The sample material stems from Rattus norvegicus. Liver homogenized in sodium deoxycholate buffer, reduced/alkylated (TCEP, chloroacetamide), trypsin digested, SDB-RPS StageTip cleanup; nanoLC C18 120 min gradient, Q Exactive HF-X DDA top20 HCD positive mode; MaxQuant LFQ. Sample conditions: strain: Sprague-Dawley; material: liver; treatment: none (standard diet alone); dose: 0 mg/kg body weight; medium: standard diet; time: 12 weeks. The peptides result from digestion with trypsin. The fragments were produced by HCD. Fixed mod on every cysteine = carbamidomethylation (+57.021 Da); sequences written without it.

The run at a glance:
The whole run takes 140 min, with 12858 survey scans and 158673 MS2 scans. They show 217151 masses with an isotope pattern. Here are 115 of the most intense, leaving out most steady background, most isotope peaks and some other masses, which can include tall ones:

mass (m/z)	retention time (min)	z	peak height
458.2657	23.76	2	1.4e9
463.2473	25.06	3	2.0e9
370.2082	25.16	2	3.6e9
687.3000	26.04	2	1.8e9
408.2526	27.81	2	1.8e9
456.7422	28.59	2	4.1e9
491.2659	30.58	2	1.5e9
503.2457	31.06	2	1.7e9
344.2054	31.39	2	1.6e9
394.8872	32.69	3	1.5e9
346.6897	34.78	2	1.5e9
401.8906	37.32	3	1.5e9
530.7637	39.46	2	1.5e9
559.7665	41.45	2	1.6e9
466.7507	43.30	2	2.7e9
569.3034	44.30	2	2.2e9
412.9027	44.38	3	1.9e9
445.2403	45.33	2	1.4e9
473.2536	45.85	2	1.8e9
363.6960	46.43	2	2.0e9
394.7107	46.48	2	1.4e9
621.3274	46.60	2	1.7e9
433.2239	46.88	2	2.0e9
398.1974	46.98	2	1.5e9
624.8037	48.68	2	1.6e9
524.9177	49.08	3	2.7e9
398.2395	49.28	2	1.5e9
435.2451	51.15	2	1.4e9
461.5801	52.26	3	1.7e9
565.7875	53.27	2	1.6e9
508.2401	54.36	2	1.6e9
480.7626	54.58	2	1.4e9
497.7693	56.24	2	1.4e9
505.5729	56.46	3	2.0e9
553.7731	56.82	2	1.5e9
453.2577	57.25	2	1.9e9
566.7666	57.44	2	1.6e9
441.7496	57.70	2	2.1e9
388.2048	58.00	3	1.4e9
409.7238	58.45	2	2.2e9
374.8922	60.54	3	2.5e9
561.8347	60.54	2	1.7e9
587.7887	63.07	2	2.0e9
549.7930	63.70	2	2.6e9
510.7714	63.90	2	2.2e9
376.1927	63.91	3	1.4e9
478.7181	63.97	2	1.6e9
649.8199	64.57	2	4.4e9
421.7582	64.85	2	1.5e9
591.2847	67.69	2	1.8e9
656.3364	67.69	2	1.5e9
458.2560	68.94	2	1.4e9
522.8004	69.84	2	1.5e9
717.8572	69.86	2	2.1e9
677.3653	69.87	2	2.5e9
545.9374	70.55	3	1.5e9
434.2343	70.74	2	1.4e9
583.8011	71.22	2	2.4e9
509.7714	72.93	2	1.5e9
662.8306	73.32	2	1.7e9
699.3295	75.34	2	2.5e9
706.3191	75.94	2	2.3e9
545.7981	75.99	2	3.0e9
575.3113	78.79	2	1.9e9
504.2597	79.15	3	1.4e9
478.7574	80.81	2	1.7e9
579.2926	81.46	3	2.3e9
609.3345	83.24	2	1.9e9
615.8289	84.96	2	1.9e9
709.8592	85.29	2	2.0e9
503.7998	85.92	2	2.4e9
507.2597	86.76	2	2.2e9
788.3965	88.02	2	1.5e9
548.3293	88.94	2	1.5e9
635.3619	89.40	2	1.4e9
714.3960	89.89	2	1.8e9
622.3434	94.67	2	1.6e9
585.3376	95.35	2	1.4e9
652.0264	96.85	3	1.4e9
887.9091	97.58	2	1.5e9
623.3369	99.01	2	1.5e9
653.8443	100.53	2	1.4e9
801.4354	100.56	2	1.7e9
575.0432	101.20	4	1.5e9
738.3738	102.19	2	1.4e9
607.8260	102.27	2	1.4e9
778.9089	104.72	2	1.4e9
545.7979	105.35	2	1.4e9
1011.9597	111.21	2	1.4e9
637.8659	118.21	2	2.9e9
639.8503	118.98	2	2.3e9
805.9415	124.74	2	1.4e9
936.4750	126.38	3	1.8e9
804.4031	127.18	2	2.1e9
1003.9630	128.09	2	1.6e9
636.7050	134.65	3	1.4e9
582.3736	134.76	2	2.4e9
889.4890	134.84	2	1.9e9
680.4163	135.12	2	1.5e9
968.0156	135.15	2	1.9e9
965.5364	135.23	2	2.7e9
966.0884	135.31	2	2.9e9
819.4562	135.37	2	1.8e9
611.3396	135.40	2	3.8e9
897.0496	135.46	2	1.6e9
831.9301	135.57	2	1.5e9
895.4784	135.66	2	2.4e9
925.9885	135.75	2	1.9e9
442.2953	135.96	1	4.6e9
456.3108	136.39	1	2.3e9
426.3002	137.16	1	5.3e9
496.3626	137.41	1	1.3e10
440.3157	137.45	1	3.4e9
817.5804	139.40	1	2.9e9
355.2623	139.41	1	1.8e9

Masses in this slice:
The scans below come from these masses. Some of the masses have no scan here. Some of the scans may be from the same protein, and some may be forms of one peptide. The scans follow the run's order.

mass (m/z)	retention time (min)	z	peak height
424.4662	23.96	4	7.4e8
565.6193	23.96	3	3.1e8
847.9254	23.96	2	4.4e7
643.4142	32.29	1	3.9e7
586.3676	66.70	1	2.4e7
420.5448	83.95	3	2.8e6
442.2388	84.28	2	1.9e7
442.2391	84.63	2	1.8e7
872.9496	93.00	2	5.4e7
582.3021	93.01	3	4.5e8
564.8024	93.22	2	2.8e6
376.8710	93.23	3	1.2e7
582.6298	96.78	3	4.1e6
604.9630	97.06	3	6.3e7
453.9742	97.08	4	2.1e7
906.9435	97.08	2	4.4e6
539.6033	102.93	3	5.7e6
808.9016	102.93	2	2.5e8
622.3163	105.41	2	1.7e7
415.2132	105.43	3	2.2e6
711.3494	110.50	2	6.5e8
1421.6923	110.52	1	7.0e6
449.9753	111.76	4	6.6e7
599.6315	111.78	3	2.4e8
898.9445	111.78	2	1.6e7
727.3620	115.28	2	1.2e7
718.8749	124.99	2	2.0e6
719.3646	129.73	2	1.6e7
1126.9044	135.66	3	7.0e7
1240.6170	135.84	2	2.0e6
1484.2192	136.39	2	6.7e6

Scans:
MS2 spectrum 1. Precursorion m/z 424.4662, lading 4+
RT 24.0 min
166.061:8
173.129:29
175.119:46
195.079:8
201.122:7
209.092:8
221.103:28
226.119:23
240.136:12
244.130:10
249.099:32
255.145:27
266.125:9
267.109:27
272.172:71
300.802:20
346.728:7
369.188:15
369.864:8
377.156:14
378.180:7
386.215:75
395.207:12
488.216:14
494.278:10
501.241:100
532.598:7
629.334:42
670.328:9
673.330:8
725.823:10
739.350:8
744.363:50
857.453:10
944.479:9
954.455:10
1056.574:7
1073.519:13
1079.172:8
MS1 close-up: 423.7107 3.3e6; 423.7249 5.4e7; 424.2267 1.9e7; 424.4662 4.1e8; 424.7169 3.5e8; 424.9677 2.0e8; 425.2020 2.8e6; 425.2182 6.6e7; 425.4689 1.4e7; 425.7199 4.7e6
Peptide matches:
1) VKEHQESLDKDNPR: secure, 99%
Protein: Cytochrome P450 2C11 (Cyp2c11, P08683)
Marked peaks:
173.129 → internal SL-CO
175.119 → y(1)
201.122 → internal SL
244.130 → internal DK
249.099 → internal EH-H2O
255.145 → y(2)-NH3
266.125 → internal HQ
267.109 → internal EH
272.172 → y(2)
369.188 → y(3)-NH3
386.215 → y(3)
494.278 → b(4)
501.241 → y(4)
532.598 → y(13) 3+
629.334 → y(5)
725.823 → y(12)-NH3 2+
744.363 → y(6)
857.453 → y(7)
944.479 → y(8)
1073.519 → y(9)

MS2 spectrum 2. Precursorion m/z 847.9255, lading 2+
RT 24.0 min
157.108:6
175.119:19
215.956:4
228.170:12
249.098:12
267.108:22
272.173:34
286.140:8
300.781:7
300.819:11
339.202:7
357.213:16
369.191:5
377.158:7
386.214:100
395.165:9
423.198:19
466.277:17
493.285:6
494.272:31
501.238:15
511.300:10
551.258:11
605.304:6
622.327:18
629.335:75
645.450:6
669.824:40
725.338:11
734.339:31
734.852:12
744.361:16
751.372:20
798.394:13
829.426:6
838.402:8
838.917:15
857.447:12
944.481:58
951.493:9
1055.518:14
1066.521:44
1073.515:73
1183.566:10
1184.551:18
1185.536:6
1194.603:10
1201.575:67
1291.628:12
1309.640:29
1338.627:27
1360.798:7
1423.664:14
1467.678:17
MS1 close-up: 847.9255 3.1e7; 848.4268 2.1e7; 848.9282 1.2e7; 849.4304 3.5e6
The same neutral mass as scan 1, at another charge and at about the same time. Shared peaks include that scan's y(2), y(3), y(4), y(5), y(6), y(7), y(8) and y(9).
Peptide matches:
1) VKEHQESLDKDNPR: secure, 99%
Protein: Cytochrome P450 2C11 (Cyp2c11, P08683)
Marked peaks:
157.108 → y(1)-H2O
175.119 → y(1)
228.170 → b(2)
249.098 → internal EH-H2O
267.108 → internal EH
272.173 → y(2)
339.202 → b(3)-H2O
357.213 → b(3)
369.191 → y(3)-NH3
377.158 → internal EHQ-H2O
386.214 → y(3)
395.165 → internal EHQ
466.277 → a(4)
494.272 → b(4)
501.238 → y(4)
605.304 → b(5)-NH3
622.327 → b(5)
629.335 → y(5)
669.824 → y(11) 2+
725.338 → y(12)-H2O 2+
734.339 → y(12) 2+
744.361 → y(6)
751.372 → b(6)
798.394 → y(13) 2+
838.402 → b(7)
838.917 → p-H2O 2+
857.447 → y(7)
944.481 → y(8)
951.493 → b(8)
1055.518 → y(9)-H2O
1066.521 → b(9)
1073.515 → y(9)
1183.566 → y(10)-H2O
1184.551 → y(10)-NH3
1194.603 → b(10)
1201.575 → y(10)
1291.628 → b(11)-H2O
1309.640 → b(11)
1338.627 → y(11)
1423.664 → b(12)
1467.678 → y(12)

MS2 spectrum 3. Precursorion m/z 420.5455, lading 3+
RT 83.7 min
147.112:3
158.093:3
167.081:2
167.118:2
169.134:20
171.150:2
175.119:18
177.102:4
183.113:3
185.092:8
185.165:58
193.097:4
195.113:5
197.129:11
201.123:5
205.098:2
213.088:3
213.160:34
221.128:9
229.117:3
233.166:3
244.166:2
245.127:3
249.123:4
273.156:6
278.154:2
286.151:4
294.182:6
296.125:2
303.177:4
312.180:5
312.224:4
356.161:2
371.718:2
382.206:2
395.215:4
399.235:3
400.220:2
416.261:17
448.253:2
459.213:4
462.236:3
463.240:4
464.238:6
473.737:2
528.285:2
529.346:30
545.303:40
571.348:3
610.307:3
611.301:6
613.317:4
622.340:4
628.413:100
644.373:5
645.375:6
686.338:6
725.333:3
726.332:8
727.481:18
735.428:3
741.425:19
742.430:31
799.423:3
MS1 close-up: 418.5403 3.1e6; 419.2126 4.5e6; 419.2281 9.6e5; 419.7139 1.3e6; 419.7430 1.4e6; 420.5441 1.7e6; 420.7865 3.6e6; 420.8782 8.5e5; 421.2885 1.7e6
Peptide matches:
1) DPTFLNLM[Oxidation]HR: probable, 90%
Protein: Cytochrome P450 2C11 (Cyp2c11, P08683)
Marked peaks:
158.093 → y(1)-NH3
175.119 → y(1)
185.092 → a(2)
213.088 → b(2)
296.125 → b(3)-H2O
312.180 → y(2)
395.215 → y(3)-CH4SO
400.220 → y(6) 2+
459.213 → y(3)
622.340 → y(5)-CH4SO
686.338 → y(5)
735.428 → y(6)-CH4SO
799.423 → y(6)

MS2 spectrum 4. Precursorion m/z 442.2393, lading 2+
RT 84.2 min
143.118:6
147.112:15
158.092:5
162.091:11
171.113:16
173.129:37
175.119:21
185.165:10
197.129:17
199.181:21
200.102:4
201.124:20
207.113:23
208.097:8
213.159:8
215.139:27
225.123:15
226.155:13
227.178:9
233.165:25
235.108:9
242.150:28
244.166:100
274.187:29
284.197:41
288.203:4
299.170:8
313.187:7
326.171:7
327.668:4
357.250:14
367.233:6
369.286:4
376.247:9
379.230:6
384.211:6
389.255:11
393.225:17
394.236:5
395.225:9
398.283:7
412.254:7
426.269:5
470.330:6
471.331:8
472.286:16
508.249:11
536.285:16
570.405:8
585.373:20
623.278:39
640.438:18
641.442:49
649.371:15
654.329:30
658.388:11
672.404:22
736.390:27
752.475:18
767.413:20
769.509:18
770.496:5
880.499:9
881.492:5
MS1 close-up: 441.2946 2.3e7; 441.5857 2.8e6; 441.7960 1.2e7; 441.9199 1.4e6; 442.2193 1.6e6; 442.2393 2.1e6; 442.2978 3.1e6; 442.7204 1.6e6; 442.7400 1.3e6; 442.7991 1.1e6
Peptide matches:
1) FSIM[Oxidation]TLR: uncertain, 45%
2) FSLM[Oxidation]TLR: uncertain, 45%
The sequence fits with Ile and with Leu.
Protein: Cytochrome P450 2C11 (Cyp2c11, P08683) (or a close relative)
Marked peaks under the best match:
158.092 → y(1)-NH3
175.119 → y(1)
207.113 → a(2)
235.108 → b(2)
288.203 → y(2)
389.255 → y(3)
472.286 → y(4)-CH4SO
536.285 → y(4)
585.373 → y(5)-CH4SO
649.371 → y(5)
672.404 → y(6)-CH4SO

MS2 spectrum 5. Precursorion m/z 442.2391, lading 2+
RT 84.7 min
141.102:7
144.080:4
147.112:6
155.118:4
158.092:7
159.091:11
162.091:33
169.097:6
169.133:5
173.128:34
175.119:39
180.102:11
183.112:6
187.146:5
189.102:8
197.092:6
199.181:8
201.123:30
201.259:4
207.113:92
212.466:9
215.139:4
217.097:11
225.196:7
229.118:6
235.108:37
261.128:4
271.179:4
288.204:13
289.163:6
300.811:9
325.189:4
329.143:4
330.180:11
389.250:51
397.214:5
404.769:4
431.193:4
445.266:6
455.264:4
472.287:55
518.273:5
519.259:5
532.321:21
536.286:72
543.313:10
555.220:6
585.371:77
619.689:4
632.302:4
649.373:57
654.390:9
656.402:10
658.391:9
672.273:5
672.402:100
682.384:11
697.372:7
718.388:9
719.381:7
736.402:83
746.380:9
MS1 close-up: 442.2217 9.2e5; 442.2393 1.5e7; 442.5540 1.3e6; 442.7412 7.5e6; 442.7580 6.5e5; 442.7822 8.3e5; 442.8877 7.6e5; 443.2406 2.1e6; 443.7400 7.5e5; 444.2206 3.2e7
Peptide matches:
1) FSIM[Oxidation]TLR: uncertain, 50%
2) FSLM[Oxidation]TLR: uncertain, 50%
The sequence fits with Ile and with Leu.
Protein: Cytochrome P450 2C11 (Cyp2c11, P08683) (or a close relative)
Marked peaks under the best match:
158.092 → y(1)-NH3
173.128 → internal SI-CO
175.119 → y(1)
183.112 → internal SI-H2O
187.146 → internal TL-CO
201.123 → internal SI
207.113 → a(2)
215.139 → internal TL
217.097 → b(2)-H2O
235.108 → b(2)
261.128 → internal IM[Oxidation]
271.179 → y(2)-NH3
288.204 → y(2)
325.189 → y(5) 2+
330.180 → b(3)-H2O
389.250 → y(3)
472.287 → y(4)-CH4SO
518.273 → y(4)-H2O
519.259 → y(4)-NH3
536.286 → y(4)
585.371 → y(5)-CH4SO
649.373 → y(5)
672.402 → y(6)-CH4SO
718.388 → y(6)-H2O
719.381 → y(6)-NH3
736.402 → y(6)

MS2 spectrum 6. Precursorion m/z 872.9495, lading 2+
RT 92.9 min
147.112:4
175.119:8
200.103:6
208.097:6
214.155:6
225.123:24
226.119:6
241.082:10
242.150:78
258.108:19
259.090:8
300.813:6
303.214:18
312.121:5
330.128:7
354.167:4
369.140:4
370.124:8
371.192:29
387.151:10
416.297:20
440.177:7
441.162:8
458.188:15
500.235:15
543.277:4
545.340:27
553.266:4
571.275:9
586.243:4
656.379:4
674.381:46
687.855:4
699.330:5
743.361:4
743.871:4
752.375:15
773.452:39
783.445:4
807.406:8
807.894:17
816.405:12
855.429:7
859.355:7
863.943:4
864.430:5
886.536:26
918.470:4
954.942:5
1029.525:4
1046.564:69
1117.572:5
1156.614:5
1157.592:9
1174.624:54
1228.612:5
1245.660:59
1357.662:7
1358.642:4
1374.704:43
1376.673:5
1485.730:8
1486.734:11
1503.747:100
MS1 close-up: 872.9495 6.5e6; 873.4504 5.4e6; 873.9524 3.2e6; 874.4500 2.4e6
Peptide matches:
1) IQEEAQCLVEELRK: secure, 99%
Protein: Cytochrome P450 2C11 (Cyp2c11, P08683) (or a close relative)
Marked peaks:
147.112 → y(1)
200.103 → internal AQ
214.155 → a(2)
225.123 → b(2)-NH3
241.082 → internal EE-H2O
242.150 → b(2)
258.108 → internal QE
259.090 → internal EE
303.214 → y(2)
312.121 → internal EEA-H2O
330.128 → internal EEA
354.167 → b(3)-NH3
369.140 → internal QEE-H2O
371.192 → b(3)
387.151 → internal QEE
416.297 → y(3)
458.188 → internal QEEA
500.235 → b(4)
543.277 → a(5)
545.340 → y(4)
553.266 → b(5)-H2O
571.275 → b(5)
674.381 → y(5)
687.855 → y(11) 2+
699.330 → b(6)
752.375 → y(12) 2+
773.452 → y(6)
807.406 → y(13)-H2O 2+
807.894 → y(13)-NH3 2+
816.405 → y(13) 2+
859.355 → b(7)
863.943 → p-H2O 2+
864.430 → p-NH3 2+
886.536 → y(7)
1046.564 → y(8)
1156.614 → y(9)-H2O
1157.592 → y(9)-NH3
1174.624 → y(9)
1245.660 → y(10)
1374.704 → y(11)
1485.730 → y(12)-H2O
1486.734 → y(12)-H2O isotope
1503.747 → y(12)

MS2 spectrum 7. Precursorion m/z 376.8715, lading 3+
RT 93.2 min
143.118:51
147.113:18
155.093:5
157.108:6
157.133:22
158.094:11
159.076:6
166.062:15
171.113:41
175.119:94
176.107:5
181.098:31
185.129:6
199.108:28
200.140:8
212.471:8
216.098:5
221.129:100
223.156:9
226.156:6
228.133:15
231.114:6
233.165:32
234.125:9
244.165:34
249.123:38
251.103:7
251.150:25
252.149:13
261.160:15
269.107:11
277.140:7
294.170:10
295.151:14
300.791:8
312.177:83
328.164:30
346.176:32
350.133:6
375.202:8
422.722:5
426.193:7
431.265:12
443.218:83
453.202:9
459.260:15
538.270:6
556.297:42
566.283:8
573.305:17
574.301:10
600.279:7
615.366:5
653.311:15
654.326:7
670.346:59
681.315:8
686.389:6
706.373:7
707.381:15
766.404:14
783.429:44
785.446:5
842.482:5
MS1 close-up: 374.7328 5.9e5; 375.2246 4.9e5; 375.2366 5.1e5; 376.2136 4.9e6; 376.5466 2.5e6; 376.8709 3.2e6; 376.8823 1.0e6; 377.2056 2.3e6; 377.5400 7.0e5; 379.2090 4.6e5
Peptide matches:
1) PTFLNLMHR: secure, 99%
Protein: Cytochrome P450 2C11 (Cyp2c11, P08683)
Marked peaks:
157.108 → y(1)-H2O
158.094 → y(1)-NH3
171.113 → a(2)
175.119 → y(1)
181.098 → b(2)-H2O
199.108 → b(2)
200.140 → internal LN-CO
221.129 → internal TF-CO
228.133 → internal LN
231.114 → internal TF-H2O
233.165 → internal FL-CO
249.123 → internal TF
261.160 → internal FL
269.107 → internal MH
295.151 → y(2)-NH3
312.177 → y(2)
328.164 → b(3)-H2O
346.176 → b(3)
375.202 → internal FLN
426.193 → y(3)-NH3
431.265 → a(4)
443.218 → y(3)
459.260 → b(4)
556.297 → y(4)
573.305 → b(5)
670.346 → y(5)
686.389 → b(6)
766.404 → y(6)-NH3
783.429 → y(6)

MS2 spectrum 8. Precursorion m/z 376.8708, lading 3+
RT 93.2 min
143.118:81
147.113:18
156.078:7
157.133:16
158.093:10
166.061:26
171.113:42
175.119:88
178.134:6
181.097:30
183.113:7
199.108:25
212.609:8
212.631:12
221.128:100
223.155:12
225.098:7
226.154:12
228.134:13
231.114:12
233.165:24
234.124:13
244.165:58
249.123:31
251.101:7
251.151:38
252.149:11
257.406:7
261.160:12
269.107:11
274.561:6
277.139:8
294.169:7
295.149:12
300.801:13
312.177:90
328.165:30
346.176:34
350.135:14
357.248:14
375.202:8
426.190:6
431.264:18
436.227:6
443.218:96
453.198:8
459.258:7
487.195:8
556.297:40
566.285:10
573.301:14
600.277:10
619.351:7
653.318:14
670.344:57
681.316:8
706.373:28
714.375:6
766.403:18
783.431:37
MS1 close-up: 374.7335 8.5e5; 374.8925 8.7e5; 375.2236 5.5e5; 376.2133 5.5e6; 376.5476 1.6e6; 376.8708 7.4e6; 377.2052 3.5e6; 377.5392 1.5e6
Same precursor as scan 7 and at about the same time. The peaks in common include scan 7's b(4), b(5), y(1), y(2), y(3), y(4), y(5) and y(6).
Peptide matches:
1) PTFLNLMHR: secure, 99%
Protein: Cytochrome P450 2C11 (Cyp2c11, P08683)
Marked peaks:
158.093 → y(1)-NH3
171.113 → a(2)
175.119 → y(1)
181.097 → b(2)-H2O
199.108 → b(2)
221.128 → internal TF-CO
228.134 → internal LN
231.114 → internal TF-H2O
233.165 → internal FL-CO
249.123 → internal TF
261.160 → internal FL
269.107 → internal MH
294.169 → y(2)-H2O
295.149 → y(2)-NH3
312.177 → y(2)
328.165 → b(3)-H2O
346.176 → b(3)
375.202 → internal FLN
426.190 → y(3)-NH3
431.264 → a(4)
443.218 → y(3)
459.258 → b(4)
556.297 → y(4)
573.301 → b(5)
653.318 → y(5)-NH3
670.344 → y(5)
766.403 → y(6)-NH3
783.431 → y(6)

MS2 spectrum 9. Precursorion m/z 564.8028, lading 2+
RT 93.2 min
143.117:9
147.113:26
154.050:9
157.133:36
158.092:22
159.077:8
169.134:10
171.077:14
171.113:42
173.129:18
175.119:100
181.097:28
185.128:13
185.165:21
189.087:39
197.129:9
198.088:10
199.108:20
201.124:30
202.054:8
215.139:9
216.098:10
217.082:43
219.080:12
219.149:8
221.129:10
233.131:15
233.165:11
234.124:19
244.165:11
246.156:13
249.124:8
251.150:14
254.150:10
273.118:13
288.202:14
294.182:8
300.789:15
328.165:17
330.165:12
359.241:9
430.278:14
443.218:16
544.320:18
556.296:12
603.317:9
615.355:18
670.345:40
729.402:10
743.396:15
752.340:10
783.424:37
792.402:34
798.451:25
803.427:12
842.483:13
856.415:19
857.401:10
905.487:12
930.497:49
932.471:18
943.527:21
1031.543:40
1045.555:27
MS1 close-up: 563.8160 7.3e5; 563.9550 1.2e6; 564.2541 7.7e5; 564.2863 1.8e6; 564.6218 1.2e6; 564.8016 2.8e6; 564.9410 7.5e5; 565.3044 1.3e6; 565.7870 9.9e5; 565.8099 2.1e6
The same neutral mass as scan 8, in a different charge state and at about the same time. Shared peaks include that scan's b(2), y(1), y(3), y(5) and y(6).
Peptide matches:
1) PTFLNLMHR: secure, 99%
Protein: Cytochrome P450 2C11 (Cyp2c11, P08683)
Marked peaks:
158.092 → y(1)-NH3
171.113 → a(2)
175.119 → y(1)
181.097 → b(2)-H2O
199.108 → b(2)
328.165 → b(3)-H2O
443.218 → y(3)
670.345 → y(5)
783.424 → y(6)
930.497 → y(7)
1031.543 → y(8)

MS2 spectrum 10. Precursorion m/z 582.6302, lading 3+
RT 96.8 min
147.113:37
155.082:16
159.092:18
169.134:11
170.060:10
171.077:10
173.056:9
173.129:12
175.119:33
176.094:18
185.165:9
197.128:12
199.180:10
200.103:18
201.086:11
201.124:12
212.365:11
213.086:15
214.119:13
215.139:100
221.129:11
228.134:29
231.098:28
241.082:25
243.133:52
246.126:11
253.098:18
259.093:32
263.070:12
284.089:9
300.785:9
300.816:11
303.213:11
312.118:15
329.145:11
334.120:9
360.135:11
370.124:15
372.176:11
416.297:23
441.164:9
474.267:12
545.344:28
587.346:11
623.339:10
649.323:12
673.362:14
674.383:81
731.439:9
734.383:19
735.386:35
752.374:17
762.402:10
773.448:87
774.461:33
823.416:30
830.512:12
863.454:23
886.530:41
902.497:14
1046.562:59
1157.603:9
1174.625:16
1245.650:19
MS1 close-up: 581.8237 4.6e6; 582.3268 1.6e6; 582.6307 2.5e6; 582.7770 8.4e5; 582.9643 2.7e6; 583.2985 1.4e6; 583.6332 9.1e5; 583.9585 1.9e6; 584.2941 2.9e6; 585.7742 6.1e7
Compared with scan 6, this peptide measures about 0.98 Da heavier. Recurring here: that scan's y(4), y(5), y(6), y(7), y(8), y(9), y(10) and y(12) 2+. Shifted by that mass: that scan's b(2) to 243.133, b(3) to 372.176.
Peptide matches:
1) IQ[Deamidated]EEAQCLVEELRK: secure, 98%
Protein: Cytochrome P450 2C11 (Cyp2c11, P08683) (or a close relative)
Marked peaks:
147.113 → y(1)
200.103 → internal AQ
201.086 → internal EA
215.139 → a(2)
231.098 → internal Q[Deamidated]E-CO
241.082 → internal Q[Deamidated]E-H2O
243.133 → b(2)
259.093 → internal Q[Deamidated]E
303.213 → y(2)
329.145 → internal EAQ
360.135 → internal AQC
372.176 → b(3)
416.297 → y(3)
545.344 → y(4)
623.339 → y(10) 2+
674.383 → y(5)
752.374 → y(12) 2+
773.448 → y(6)
886.530 → y(7)
1046.562 → y(8)
1157.603 → y(9)-NH3
1174.625 → y(9)
1245.650 → y(10)

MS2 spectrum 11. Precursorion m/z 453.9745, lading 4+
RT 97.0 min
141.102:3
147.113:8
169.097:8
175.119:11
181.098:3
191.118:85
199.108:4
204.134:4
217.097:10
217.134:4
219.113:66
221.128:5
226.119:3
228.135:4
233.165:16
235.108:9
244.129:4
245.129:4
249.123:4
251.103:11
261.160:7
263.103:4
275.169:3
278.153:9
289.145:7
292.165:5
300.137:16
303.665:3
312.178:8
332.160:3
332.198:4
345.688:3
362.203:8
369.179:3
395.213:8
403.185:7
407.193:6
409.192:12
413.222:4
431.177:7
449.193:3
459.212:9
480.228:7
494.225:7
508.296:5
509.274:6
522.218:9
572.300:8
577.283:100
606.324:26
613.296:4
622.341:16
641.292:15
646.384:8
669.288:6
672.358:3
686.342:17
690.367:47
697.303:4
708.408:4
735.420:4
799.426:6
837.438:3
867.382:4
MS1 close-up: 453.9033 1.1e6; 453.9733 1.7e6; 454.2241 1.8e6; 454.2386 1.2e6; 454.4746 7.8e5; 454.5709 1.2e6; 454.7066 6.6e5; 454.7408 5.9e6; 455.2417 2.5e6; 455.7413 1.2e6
Against scan 3, this peptide measures about 553.25 Da heavier. The peaks in common include that scan's y(1), y(2), y(3), y(5) and y(6).
Peptide matches:
1) FDYKDPTFLNLM[Oxidation]HR: probable, 90%
Protein: Cytochrome P450 2C11 (Cyp2c11, P08683)
Marked peaks:
175.119 → y(1)
235.108 → a(2)
263.103 → b(2)
312.178 → y(2)
395.213 → y(3)-CH4SO
459.212 → y(3)
508.296 → y(4)-CH4SO
572.300 → y(4)
622.341 → y(5)-CH4SO
641.292 → a(5)
669.288 → b(5)
686.342 → y(5)
799.426 → y(6)
867.382 → b(7)
Another precursor seems to contribute: AFLPAMMK, 2+, precursor 454.74. Ions: y(1) 147.113, b(2) 219.113, y(2) 278.153, b(3) 332.198, y(3) 409.192, y(4) 480.228, y(5) 577.283, y(6) 690.367, y(7) 837.438

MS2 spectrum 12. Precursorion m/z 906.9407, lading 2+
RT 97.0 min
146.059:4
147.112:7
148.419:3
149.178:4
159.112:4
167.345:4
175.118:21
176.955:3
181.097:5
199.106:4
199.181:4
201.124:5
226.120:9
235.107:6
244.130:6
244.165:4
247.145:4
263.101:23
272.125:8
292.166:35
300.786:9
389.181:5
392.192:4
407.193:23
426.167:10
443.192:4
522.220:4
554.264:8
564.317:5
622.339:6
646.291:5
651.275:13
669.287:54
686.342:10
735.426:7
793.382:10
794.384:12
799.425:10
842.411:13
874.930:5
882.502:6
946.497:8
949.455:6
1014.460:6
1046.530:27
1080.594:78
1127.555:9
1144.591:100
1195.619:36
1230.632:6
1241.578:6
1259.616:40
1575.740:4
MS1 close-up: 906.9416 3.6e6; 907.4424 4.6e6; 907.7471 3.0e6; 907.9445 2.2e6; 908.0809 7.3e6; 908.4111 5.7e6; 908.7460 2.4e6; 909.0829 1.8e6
The same neutral mass as scan 11, at another charge and at about the same time. Recurring here: scan 11's b(2), b(5), y(1), y(5) and y(6).
Peptide matches:
1) FDYKDPTFLNLM[Oxidation]HR: secure, 99%
Protein: Cytochrome P450 2C11 (Cyp2c11, P08683)
Marked peaks:
175.118 → y(1)
181.097 → internal PT-H2O
199.106 → internal PT
235.107 → a(2)
244.130 → internal KD
263.101 → b(2)
292.166 → internal YK
407.193 → internal DYK
426.167 → b(3)
522.220 → internal DYKD
554.264 → b(4)
622.339 → y(5)-CH4SO
651.275 → b(5)-H2O
669.287 → b(5)
686.342 → y(5)
735.426 → y(6)-CH4SO
799.425 → y(6)
946.497 → y(7)
1014.460 → b(8)
1080.594 → y(9)-CH4SO
1127.555 → b(9)
1144.591 → y(9)
1195.619 → y(10)-CH4SO
1241.578 → b(10)
1259.616 → y(10)

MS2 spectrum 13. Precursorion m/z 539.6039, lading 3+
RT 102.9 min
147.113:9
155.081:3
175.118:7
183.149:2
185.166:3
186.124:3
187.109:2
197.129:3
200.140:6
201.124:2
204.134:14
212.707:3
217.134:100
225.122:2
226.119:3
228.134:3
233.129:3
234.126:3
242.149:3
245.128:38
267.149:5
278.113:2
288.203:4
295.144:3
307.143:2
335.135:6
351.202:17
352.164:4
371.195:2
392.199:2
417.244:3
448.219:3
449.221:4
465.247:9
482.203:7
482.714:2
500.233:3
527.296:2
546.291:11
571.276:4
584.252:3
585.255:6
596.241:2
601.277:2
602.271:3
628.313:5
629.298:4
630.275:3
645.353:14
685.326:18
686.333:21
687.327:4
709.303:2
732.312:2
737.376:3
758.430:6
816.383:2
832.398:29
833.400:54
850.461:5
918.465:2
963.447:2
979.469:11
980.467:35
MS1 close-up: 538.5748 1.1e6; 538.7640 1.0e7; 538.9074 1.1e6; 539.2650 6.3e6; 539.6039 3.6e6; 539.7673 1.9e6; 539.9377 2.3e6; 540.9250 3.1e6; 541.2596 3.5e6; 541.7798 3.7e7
Against scan 6, this peptide measures about 128.09 Da lighter. Shared peaks include that scan's b(2), b(3), b(4) and b(5). Shifted by that mass: scan 6's y(2) to 175.118 (y(1) here), y(3) to 288.203 (y(2) here), y(4) to 417.244 (y(3) here), y(5) to 546.291 (y(4) here), y(6) to 645.353 (y(5) here).
Peptide matches:
1) IQEEAQCLVEELR: probable, 90%
Protein: Cytochrome P450 2C11 (Cyp2c11, P08683) (or a close relative)
Marked peaks:
175.118 → y(1)
225.122 → b(2)-NH3
242.149 → b(2)
288.203 → y(2)
371.195 → b(3)
417.244 → y(3)
500.233 → b(4)
546.291 → y(4)
571.276 → b(5)
645.353 → y(5)
758.430 → y(6)
918.465 → y(7)

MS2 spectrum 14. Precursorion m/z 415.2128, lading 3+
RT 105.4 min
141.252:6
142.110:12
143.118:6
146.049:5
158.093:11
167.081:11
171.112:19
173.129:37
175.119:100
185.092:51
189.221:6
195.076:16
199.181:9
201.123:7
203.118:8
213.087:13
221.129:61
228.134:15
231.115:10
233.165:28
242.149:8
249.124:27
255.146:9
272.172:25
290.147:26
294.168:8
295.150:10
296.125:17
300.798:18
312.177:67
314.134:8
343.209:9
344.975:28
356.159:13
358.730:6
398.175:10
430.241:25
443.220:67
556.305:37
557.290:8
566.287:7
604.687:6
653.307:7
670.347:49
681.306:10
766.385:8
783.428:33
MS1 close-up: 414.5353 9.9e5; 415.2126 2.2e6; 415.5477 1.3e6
Compared with scan 3, the neutral mass is about 16.00 Da lighter. Recurring here: that scan's b(2), y(1) and y(2). Shifted by that mass: that scan's y(3) to 443.220, y(5) to 670.347, y(6) to 783.428.
Peptide matches:
1) DPTFLNLMHR: secure, 99%
Protein: Cytochrome P450 2C11 (Cyp2c11, P08683)
Marked peaks:
158.093 → y(1)-NH3
175.119 → y(1)
185.092 → a(2)
195.076 → b(2)-H2O
213.087 → b(2)
221.129 → internal TF-CO
228.134 → internal LN
231.115 → internal TF-H2O
249.124 → internal TF
294.168 → y(2)-H2O
295.150 → y(2)-NH3
296.125 → b(3)-H2O
312.177 → y(2)
314.134 → b(3)
443.220 → y(3)
556.305 → y(4)
670.347 → y(5)
783.428 → y(6)

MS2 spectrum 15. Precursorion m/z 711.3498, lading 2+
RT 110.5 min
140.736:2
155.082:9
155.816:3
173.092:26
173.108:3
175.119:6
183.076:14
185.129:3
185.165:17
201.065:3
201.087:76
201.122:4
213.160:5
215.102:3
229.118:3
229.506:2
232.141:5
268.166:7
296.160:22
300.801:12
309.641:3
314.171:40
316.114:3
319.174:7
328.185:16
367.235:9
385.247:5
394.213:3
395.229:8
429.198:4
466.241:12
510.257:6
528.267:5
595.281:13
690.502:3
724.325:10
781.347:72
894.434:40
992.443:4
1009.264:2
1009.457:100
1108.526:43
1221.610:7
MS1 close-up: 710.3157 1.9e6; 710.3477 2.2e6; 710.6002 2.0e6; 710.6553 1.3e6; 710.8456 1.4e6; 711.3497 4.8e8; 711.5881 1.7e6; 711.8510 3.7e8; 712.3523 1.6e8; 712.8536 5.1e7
Peptide matches:
1) EALVDLGEEFSGR: secure, 99%
Protein: Cytochrome P450 2C11 (Cyp2c11, P08683)
Marked peaks:
173.092 → a(2)
175.119 → y(1)
183.076 → b(2)-H2O
185.129 → internal AL
185.165 → internal LV-CO
201.087 → b(2)
201.122 → internal DL-CO
213.160 → internal LV
215.102 → internal VD
229.118 → internal DL
232.141 → y(2)
296.160 → b(3)-H2O
314.171 → b(3)
316.114 → internal GEE
319.174 → y(3)
328.185 → internal LVD
395.229 → b(4)-H2O
429.198 → internal LGEE
466.241 → y(4)
510.257 → b(5)-H2O
528.267 → b(5)
595.281 → y(5)
724.325 → y(6)
781.347 → y(7)
894.434 → y(8)
1009.457 → y(9)
1108.526 → y(10)
1221.610 → y(11)

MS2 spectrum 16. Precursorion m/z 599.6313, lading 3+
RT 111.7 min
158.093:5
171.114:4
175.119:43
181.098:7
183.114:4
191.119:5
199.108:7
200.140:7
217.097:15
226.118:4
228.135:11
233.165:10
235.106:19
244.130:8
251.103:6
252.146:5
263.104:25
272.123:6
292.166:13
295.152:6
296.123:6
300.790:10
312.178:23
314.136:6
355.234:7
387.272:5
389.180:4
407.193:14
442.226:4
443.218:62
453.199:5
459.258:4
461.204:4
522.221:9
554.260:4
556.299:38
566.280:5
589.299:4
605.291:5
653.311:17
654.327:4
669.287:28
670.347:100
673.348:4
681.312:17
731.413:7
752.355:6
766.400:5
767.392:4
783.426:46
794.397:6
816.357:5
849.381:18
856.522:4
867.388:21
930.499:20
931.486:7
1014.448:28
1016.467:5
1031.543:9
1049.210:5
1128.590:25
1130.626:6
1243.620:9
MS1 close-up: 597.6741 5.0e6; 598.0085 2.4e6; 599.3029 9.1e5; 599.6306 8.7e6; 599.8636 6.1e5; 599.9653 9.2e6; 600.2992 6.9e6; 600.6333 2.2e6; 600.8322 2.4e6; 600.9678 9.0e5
Against scan 12, this peptide measures about 15.99 Da lighter. Shared peaks include that scan's b(2), b(4), b(5), b(8) and y(1). Moved by the same mass: that scan's y(5) to 670.347, y(6) to 783.426, y(7) to 930.499, y(9) to 1128.590, y(10) to 1243.620.
Peptide matches:
1) FDYKDPTFLNLMHR: secure, 99%
Protein: Cytochrome P450 2C11 (Cyp2c11, P08683)
Marked peaks:
158.093 → y(1)-NH3
171.114 → internal PT-CO
175.119 → y(1)
181.098 → internal PT-H2O
199.108 → internal PT
200.140 → internal LN-CO
228.135 → internal LN
235.106 → a(2)
244.130 → internal KD
263.104 → b(2)
292.166 → internal YK
295.152 → y(2)-NH3
296.123 → internal DPT-H2O
312.178 → y(2)
314.136 → internal DPT
407.193 → internal DYK
442.226 → internal KDPT
443.218 → y(3)
459.258 → internal PTFL
461.204 → internal DPTF
522.221 → internal DYKD
554.260 → b(4)
556.299 → y(4)
653.311 → y(5)-NH3
669.287 → b(5)
670.347 → y(5)
766.400 → y(6)-NH3
783.426 → y(6)
849.381 → b(7)-H2O
867.388 → b(7)
930.499 → y(7)
1014.448 → b(8)
1031.543 → y(8)
1128.590 → y(9)
1243.620 → y(10)

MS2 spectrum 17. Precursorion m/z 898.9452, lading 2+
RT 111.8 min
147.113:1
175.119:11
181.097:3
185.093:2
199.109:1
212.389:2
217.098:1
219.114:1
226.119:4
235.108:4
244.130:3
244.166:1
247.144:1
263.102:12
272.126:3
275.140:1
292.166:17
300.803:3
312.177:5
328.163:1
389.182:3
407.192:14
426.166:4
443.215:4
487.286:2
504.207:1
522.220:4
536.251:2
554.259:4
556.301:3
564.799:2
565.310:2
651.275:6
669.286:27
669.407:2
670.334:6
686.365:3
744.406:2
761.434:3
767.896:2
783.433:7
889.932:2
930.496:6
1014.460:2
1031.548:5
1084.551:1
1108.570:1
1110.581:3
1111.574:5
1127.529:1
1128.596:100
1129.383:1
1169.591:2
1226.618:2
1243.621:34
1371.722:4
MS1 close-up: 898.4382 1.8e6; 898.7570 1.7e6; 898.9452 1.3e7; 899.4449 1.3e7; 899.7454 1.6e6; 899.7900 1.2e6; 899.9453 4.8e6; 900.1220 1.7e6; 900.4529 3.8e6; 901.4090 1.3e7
The same neutral mass as scan 16, at another charge and at about the same time. Recurring here: scan 16's y(3), y(4), y(5), y(6), y(7), y(8), y(9) and y(10).
Peptide matches:
1) FDYKDPTFLNLMHR: secure, 99%
Protein: Cytochrome P450 2C11 (Cyp2c11, P08683)
Marked peaks:
175.119 → y(1)
181.097 → internal PT-H2O
199.109 → internal PT
235.108 → a(2)
244.130 → internal KD
263.102 → b(2)
292.166 → internal YK
312.177 → y(2)
407.192 → internal DYK
426.166 → b(3)
443.215 → y(3)
522.220 → internal DYKD
536.251 → b(4)-H2O
554.259 → b(4)
556.301 → y(4)
564.799 → y(9) 2+
651.275 → b(5)-H2O
669.286 → b(5)
670.334 → y(5)
686.365 → y(11) 2+
767.896 → y(12) 2+
783.433 → y(6)
889.932 → p-H2O 2+
930.496 → y(7)
1014.460 → b(8)
1031.548 → y(8)
1110.581 → y(9)-H2O
1111.574 → y(9)-NH3
1127.529 → b(9)
1128.596 → y(9)
1243.621 → y(10)
1371.722 → y(11)

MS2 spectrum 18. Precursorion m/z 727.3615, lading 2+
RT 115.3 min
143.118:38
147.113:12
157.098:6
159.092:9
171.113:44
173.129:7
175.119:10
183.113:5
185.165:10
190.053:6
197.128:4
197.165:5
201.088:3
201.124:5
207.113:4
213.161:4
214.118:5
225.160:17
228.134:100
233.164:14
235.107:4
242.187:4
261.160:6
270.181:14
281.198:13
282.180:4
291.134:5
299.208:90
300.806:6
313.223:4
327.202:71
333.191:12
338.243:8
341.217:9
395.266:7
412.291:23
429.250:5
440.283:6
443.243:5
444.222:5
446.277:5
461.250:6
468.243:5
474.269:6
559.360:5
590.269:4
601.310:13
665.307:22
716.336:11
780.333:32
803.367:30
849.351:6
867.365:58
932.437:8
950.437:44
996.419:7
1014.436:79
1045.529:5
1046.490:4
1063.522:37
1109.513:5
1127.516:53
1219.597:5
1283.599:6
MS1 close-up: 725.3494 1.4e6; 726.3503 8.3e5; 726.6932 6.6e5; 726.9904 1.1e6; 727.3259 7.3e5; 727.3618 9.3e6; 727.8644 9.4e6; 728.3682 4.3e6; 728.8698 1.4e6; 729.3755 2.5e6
Peptide matches:
1) GLGVIFSN[Deamidated]GM[Oxidation]QWK: secure, 99%
Protein: Cytochrome P450 2C11 (Cyp2c11, P08683)
Marked peaks:
143.118 → a(2)
147.113 → y(1)
157.098 → internal GV
159.092 → immonium W
171.113 → b(2)
185.165 → internal VI-CO
207.113 → internal FS-CO
213.161 → internal VI
228.134 → b(3)
233.164 → internal IF-CO
235.107 → internal FS
261.160 → internal IF
270.181 → internal LGV
299.208 → a(4)
327.202 → b(4)
333.191 → y(2)
412.291 → a(5)
440.283 → b(5)
443.243 → y(3)-H2O
444.222 → y(3)-NH3
461.250 → y(3)
601.310 → y(5)-CH4SO
665.307 → y(5)
716.336 → y(6)-CH4SO
780.333 → y(6)
803.367 → y(7)-CH4SO
849.351 → y(7)-H2O
867.365 → y(7)
950.437 → y(8)-CH4SO
996.419 → y(8)-H2O
1014.436 → y(8)
1063.522 → y(9)-CH4SO
1109.513 → y(9)-H2O
1127.516 → y(9)
1283.599 → y(11)

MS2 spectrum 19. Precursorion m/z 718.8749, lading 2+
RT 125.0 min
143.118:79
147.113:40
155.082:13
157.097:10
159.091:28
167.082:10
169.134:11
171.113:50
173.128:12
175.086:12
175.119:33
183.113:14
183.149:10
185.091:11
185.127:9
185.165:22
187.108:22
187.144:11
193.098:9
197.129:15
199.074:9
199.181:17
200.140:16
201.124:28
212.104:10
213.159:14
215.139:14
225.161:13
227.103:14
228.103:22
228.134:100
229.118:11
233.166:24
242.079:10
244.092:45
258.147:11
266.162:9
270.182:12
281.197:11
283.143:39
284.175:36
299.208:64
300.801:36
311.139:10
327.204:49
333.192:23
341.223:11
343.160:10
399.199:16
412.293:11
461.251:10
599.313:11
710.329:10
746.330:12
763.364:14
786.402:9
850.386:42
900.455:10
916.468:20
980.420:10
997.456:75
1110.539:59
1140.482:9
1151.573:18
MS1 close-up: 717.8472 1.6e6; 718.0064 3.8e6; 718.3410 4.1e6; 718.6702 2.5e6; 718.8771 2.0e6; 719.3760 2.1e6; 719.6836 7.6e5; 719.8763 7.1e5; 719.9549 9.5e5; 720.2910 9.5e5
Relative to scan 18, the neutral mass is about 16.97 Da lighter. Recurring here: scan 18's b(2), b(3), b(4), y(1), y(2) and y(3). Shifted by that mass: scan 18's y(7) to 850.386, y(8) to 997.456, y(9) to 1110.539.
Peptide matches:
1) GLGVIFSNGMQWK: secure, 99%
Protein: Cytochrome P450 2C11 (Cyp2c11, P08683)
Marked peaks:
143.118 → a(2)
147.113 → y(1)
157.097 → internal GV
159.091 → immonium W
171.113 → b(2)
185.165 → internal VI-CO
200.140 → a(3)
213.159 → internal VI
228.134 → b(3)
270.182 → internal LGV
299.208 → a(4)
327.204 → b(4)
333.192 → y(2)
461.251 → y(3)
746.330 → y(6)-NH3
850.386 → y(7)
997.456 → y(8)
1110.539 → y(9)

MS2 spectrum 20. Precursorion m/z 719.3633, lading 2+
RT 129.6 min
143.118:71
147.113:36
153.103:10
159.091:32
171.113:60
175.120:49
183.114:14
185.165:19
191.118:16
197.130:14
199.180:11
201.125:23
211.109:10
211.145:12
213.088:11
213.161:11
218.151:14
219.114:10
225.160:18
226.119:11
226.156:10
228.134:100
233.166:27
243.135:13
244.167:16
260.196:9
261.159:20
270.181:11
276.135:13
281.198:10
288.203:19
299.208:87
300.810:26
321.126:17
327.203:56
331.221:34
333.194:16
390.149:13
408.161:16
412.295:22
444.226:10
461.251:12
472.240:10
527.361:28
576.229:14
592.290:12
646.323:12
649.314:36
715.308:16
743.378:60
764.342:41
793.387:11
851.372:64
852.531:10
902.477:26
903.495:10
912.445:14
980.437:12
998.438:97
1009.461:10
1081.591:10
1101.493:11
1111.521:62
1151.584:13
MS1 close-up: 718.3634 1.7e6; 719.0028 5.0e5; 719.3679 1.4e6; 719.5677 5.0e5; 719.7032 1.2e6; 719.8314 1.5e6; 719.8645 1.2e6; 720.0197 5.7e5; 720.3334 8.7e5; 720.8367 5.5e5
Relative to scan 19, this peptide measures about 0.98 Da heavier. Recurring here: scan 19's b(2), b(3), b(4), y(1), y(2) and y(3). Shifted by that mass: scan 19's y(7) to 851.372, y(8) to 998.438, y(9) to 1111.521.
Peptide matches:
1) GLGVIFSN[Deamidated]GMQWK: secure, 99%
Protein: Cytochrome P450 2C11 (Cyp2c11, P08683)
Marked peaks:
143.118 → a(2)
147.113 → y(1)
153.103 → b(2)-H2O
159.091 → immonium W
171.113 → b(2)
185.165 → internal VI-CO
213.161 → internal VI
228.134 → b(3)
233.166 → internal IF-CO
261.159 → internal IF
270.181 → internal LGV
299.208 → a(4)
327.203 → b(4)
333.194 → y(2)
444.226 → y(3)-NH3
461.251 → y(3)
592.290 → y(4)
649.314 → y(5)
764.342 → y(6)
851.372 → y(7)
980.437 → y(8)-H2O
998.438 → y(8)
1111.521 → y(9)

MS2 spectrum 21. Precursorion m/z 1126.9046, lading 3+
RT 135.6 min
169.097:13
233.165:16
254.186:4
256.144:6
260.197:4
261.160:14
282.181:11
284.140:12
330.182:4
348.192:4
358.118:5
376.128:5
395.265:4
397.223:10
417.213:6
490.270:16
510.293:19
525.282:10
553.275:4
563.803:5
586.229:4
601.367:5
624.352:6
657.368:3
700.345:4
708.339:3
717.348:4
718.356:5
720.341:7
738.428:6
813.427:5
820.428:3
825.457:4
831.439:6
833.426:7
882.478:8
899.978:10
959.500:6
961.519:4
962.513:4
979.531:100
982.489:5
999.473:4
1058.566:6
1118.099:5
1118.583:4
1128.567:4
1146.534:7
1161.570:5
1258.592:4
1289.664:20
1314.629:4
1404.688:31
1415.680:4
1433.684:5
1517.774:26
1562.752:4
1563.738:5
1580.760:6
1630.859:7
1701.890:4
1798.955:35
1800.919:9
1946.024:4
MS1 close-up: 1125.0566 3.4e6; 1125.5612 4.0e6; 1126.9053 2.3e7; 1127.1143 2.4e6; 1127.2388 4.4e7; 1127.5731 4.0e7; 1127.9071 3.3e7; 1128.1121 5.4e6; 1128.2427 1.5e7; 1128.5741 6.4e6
Peptide matches:
1) LFSSPWLQVCNTFPAIIDYFPGSHNQVLK: secure, 99%
Protein: Cytochrome P450 2C11 (Cyp2c11, P08683)
Marked peaks:
169.097 → internal PA
233.165 → a(2)
256.144 → internal PW-CO
260.197 → y(2)
261.160 → b(2)
282.181 → internal PAI
284.140 → internal PW
330.182 → b(3)-H2O
348.192 → b(3)
358.118 → internal CNT-H2O
376.128 → internal CNT
395.265 → internal PAII
397.223 → internal PWL
417.213 → b(4)-H2O
490.270 → y(9) 2+
510.293 → internal PAIID
525.282 → internal PWLQ
563.803 → y(10) 2+
601.367 → y(5)
624.352 → internal PWLQV
700.345 → b(6)-H2O
718.356 → b(6)
738.428 → y(6)
813.427 → b(7)-H2O
825.457 → y(7)
831.439 → b(7)
882.478 → y(8)
899.978 → y(16) 2+
959.500 → b(8)
961.519 → y(9)-H2O
962.513 → y(9)-NH3
979.531 → y(9)
1058.566 → b(9)
1289.664 → y(11)
1314.629 → b(11)-H2O
1404.688 → y(12)
1415.680 → b(12)-H2O
1433.684 → b(12)
1517.774 → y(13)
1562.752 → b(13)-H2O
1563.738 → b(13)-NH3
1580.760 → b(13)
1630.859 → y(14)
1701.890 → y(15)
1798.955 → y(16)
1946.024 → y(17)

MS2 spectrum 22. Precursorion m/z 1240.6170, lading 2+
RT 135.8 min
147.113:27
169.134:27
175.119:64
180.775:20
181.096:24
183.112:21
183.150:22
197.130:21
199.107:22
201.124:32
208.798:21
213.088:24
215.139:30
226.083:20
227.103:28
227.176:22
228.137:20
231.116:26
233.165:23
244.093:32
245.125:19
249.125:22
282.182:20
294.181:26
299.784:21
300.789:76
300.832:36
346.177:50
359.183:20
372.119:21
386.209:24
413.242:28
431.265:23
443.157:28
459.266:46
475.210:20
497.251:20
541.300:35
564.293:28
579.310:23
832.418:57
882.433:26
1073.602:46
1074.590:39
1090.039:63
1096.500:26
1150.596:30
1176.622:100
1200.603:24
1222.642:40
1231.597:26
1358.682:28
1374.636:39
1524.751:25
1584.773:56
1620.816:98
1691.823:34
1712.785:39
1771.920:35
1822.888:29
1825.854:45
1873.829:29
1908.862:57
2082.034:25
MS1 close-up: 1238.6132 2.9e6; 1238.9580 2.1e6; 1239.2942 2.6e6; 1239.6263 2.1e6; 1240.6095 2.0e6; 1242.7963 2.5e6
Peptide matches:
1) PTFILGCAPCNVICSIIFQNR: probable, 90%
Protein: Cytochrome P450 2C11 (Cyp2c11, P08683) (or a close relative)
Marked peaks:
175.119 → y(1)
181.096 → b(2)-H2O
199.107 → b(2)
346.177 → b(3)
431.265 → a(4)
459.266 → b(4)
564.293 → y(4)
1150.596 → y(9)
1231.597 → p-H2O 2+
1620.816 → y(13)
1691.823 → y(14)
1908.862 → y(16)

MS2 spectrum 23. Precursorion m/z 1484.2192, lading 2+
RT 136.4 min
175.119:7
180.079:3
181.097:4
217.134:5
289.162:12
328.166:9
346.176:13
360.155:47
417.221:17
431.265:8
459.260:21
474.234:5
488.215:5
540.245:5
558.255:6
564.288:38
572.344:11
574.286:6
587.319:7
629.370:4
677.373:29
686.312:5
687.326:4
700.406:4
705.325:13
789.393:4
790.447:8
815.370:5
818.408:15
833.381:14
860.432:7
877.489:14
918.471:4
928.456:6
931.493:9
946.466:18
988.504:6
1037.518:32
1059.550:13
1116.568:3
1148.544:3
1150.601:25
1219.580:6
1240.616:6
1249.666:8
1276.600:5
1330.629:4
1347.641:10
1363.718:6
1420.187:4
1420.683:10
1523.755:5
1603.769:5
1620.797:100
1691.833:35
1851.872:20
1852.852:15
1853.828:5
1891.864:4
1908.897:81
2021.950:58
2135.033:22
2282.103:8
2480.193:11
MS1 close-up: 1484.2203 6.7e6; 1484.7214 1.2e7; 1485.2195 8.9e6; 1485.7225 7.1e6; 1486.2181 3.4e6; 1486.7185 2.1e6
Against scan 22, the neutral mass is about 487.20 Da heavier. Recurring here: scan 22's y(1), y(4), y(9), y(13), y(14) and y(16). Shifted by that mass: scan 22's b(2) to 686.312 (b(7) here), b(3) to 833.381 (b(8) here), b(4) to 946.466 (b(9) here).
Peptide matches:
1) GAPFDPTFILGCAPCNVICSIIFQNR: secure, 99%
Protein: Cytochrome P450 2C11 (Cyp2c11, P08683)
Marked peaks:
175.119 → y(1)
289.162 → y(2)
328.166 → internal PTF-H2O
346.176 → internal PTF
360.155 → internal PFD
417.221 → y(3)
431.265 → internal FILG
459.260 → internal PTFI
474.234 → internal ICSI
488.215 → b(5)
558.255 → internal PFDPT
564.288 → y(4)
572.344 → internal PTFIL
629.370 → internal PTFILG
677.373 → y(5)
686.312 → b(7)
705.325 → internal PFDPTF
815.370 → b(8)-H2O
833.381 → b(8)
877.489 → y(7)
918.471 → a(9)
928.456 → b(9)-H2O
946.466 → b(9)
1037.518 → y(8)
1059.550 → b(10)
1116.568 → b(11)
1150.601 → y(9)
1240.616 → y(21) 2+
1249.666 → y(10)
1276.600 → b(12)
1347.641 → b(13)
1363.718 → y(11)
1420.187 → y(24) 2+
1420.683 → y(24) 2+ isotope
1523.755 → y(12)
1603.769 → y(13)-NH3
1620.797 → y(13)
1691.833 → y(14)
1851.872 → y(15)
1891.864 → y(16)-NH3
1908.897 → y(16)
2282.103 → y(19)

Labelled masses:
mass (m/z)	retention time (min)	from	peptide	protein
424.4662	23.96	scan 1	VKEHQESLDKDNPR	Cyp2c11
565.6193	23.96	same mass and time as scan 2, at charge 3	VKEHQESLDKDNPR	Cyp2c11
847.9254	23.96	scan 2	VKEHQESLDKDNPR	Cyp2c11
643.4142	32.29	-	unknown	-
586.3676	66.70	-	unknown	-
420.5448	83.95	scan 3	DPTFLNLM[Oxidation]HR	Cyp2c11
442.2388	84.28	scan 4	FSIM[Oxidation]TLR (I or L uncertain)	Cyp2c11 (or a close relative)
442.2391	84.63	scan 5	FSIM[Oxidation]TLR (I or L uncertain)	Cyp2c11 (or a close relative)
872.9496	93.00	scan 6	IQEEAQCLVEELRK	Cyp2c11 (or a close relative)
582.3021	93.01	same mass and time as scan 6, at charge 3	IQEEAQCLVEELRK	Cyp2c11 (or a close relative)
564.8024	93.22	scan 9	PTFLNLMHR	Cyp2c11
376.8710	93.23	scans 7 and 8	PTFLNLMHR	Cyp2c11
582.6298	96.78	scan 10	IQ[Deamidated]EEAQCLVEELRK	Cyp2c11 (or a close relative)
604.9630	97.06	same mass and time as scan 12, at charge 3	FDYKDPTFLNLM[Oxidation]HR	Cyp2c11
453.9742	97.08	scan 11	FDYKDPTFLNLM[Oxidation]HR	Cyp2c11
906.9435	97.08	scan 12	FDYKDPTFLNLM[Oxidation]HR	Cyp2c11
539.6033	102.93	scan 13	IQEEAQCLVEELR	Cyp2c11 (or a close relative)
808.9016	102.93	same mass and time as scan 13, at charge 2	IQEEAQCLVEELR	Cyp2c11 (or a close relative)
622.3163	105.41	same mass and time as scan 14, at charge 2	DPTFLNLMHR	Cyp2c11
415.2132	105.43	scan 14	DPTFLNLMHR	Cyp2c11
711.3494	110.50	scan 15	EALVDLGEEFSGR	Cyp2c11
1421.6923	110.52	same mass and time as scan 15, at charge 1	EALVDLGEEFSGR	Cyp2c11
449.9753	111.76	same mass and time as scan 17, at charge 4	FDYKDPTFLNLMHR	Cyp2c11
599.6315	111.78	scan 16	FDYKDPTFLNLMHR	Cyp2c11
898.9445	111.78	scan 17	FDYKDPTFLNLMHR	Cyp2c11
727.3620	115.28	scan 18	GLGVIFSN[Deamidated]GM[Oxidation]QWK	Cyp2c11
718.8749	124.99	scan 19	GLGVIFSNGMQWK	Cyp2c11
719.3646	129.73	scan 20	GLGVIFSN[Deamidated]GMQWK	Cyp2c11
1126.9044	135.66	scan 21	LFSSPWLQVCNTFPAIIDYFPGSHNQVLK	Cyp2c11
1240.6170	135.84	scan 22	PTFILGCAPCNVICSIIFQNR	Cyp2c11 (or a close relative)
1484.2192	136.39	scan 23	GAPFDPTFILGCAPCNVICSIIFQNR	Cyp2c11

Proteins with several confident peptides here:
- Scans 1, 2, 3, 4, 5, 6, 7, 8, 9, 10, 11, 12, 13, 14, 15, 16, 17, 18, 19, 20, 21, 22 and 23: 12 peptides of Cytochrome P450 2C11 (Cyp2c11, P08683). These scans cover residues 85-97, 109-121, 126-132, 145-158, 161-200, 207-235 and 248-261 of its 500 residues. 4 of the peptides could also come from a close relative.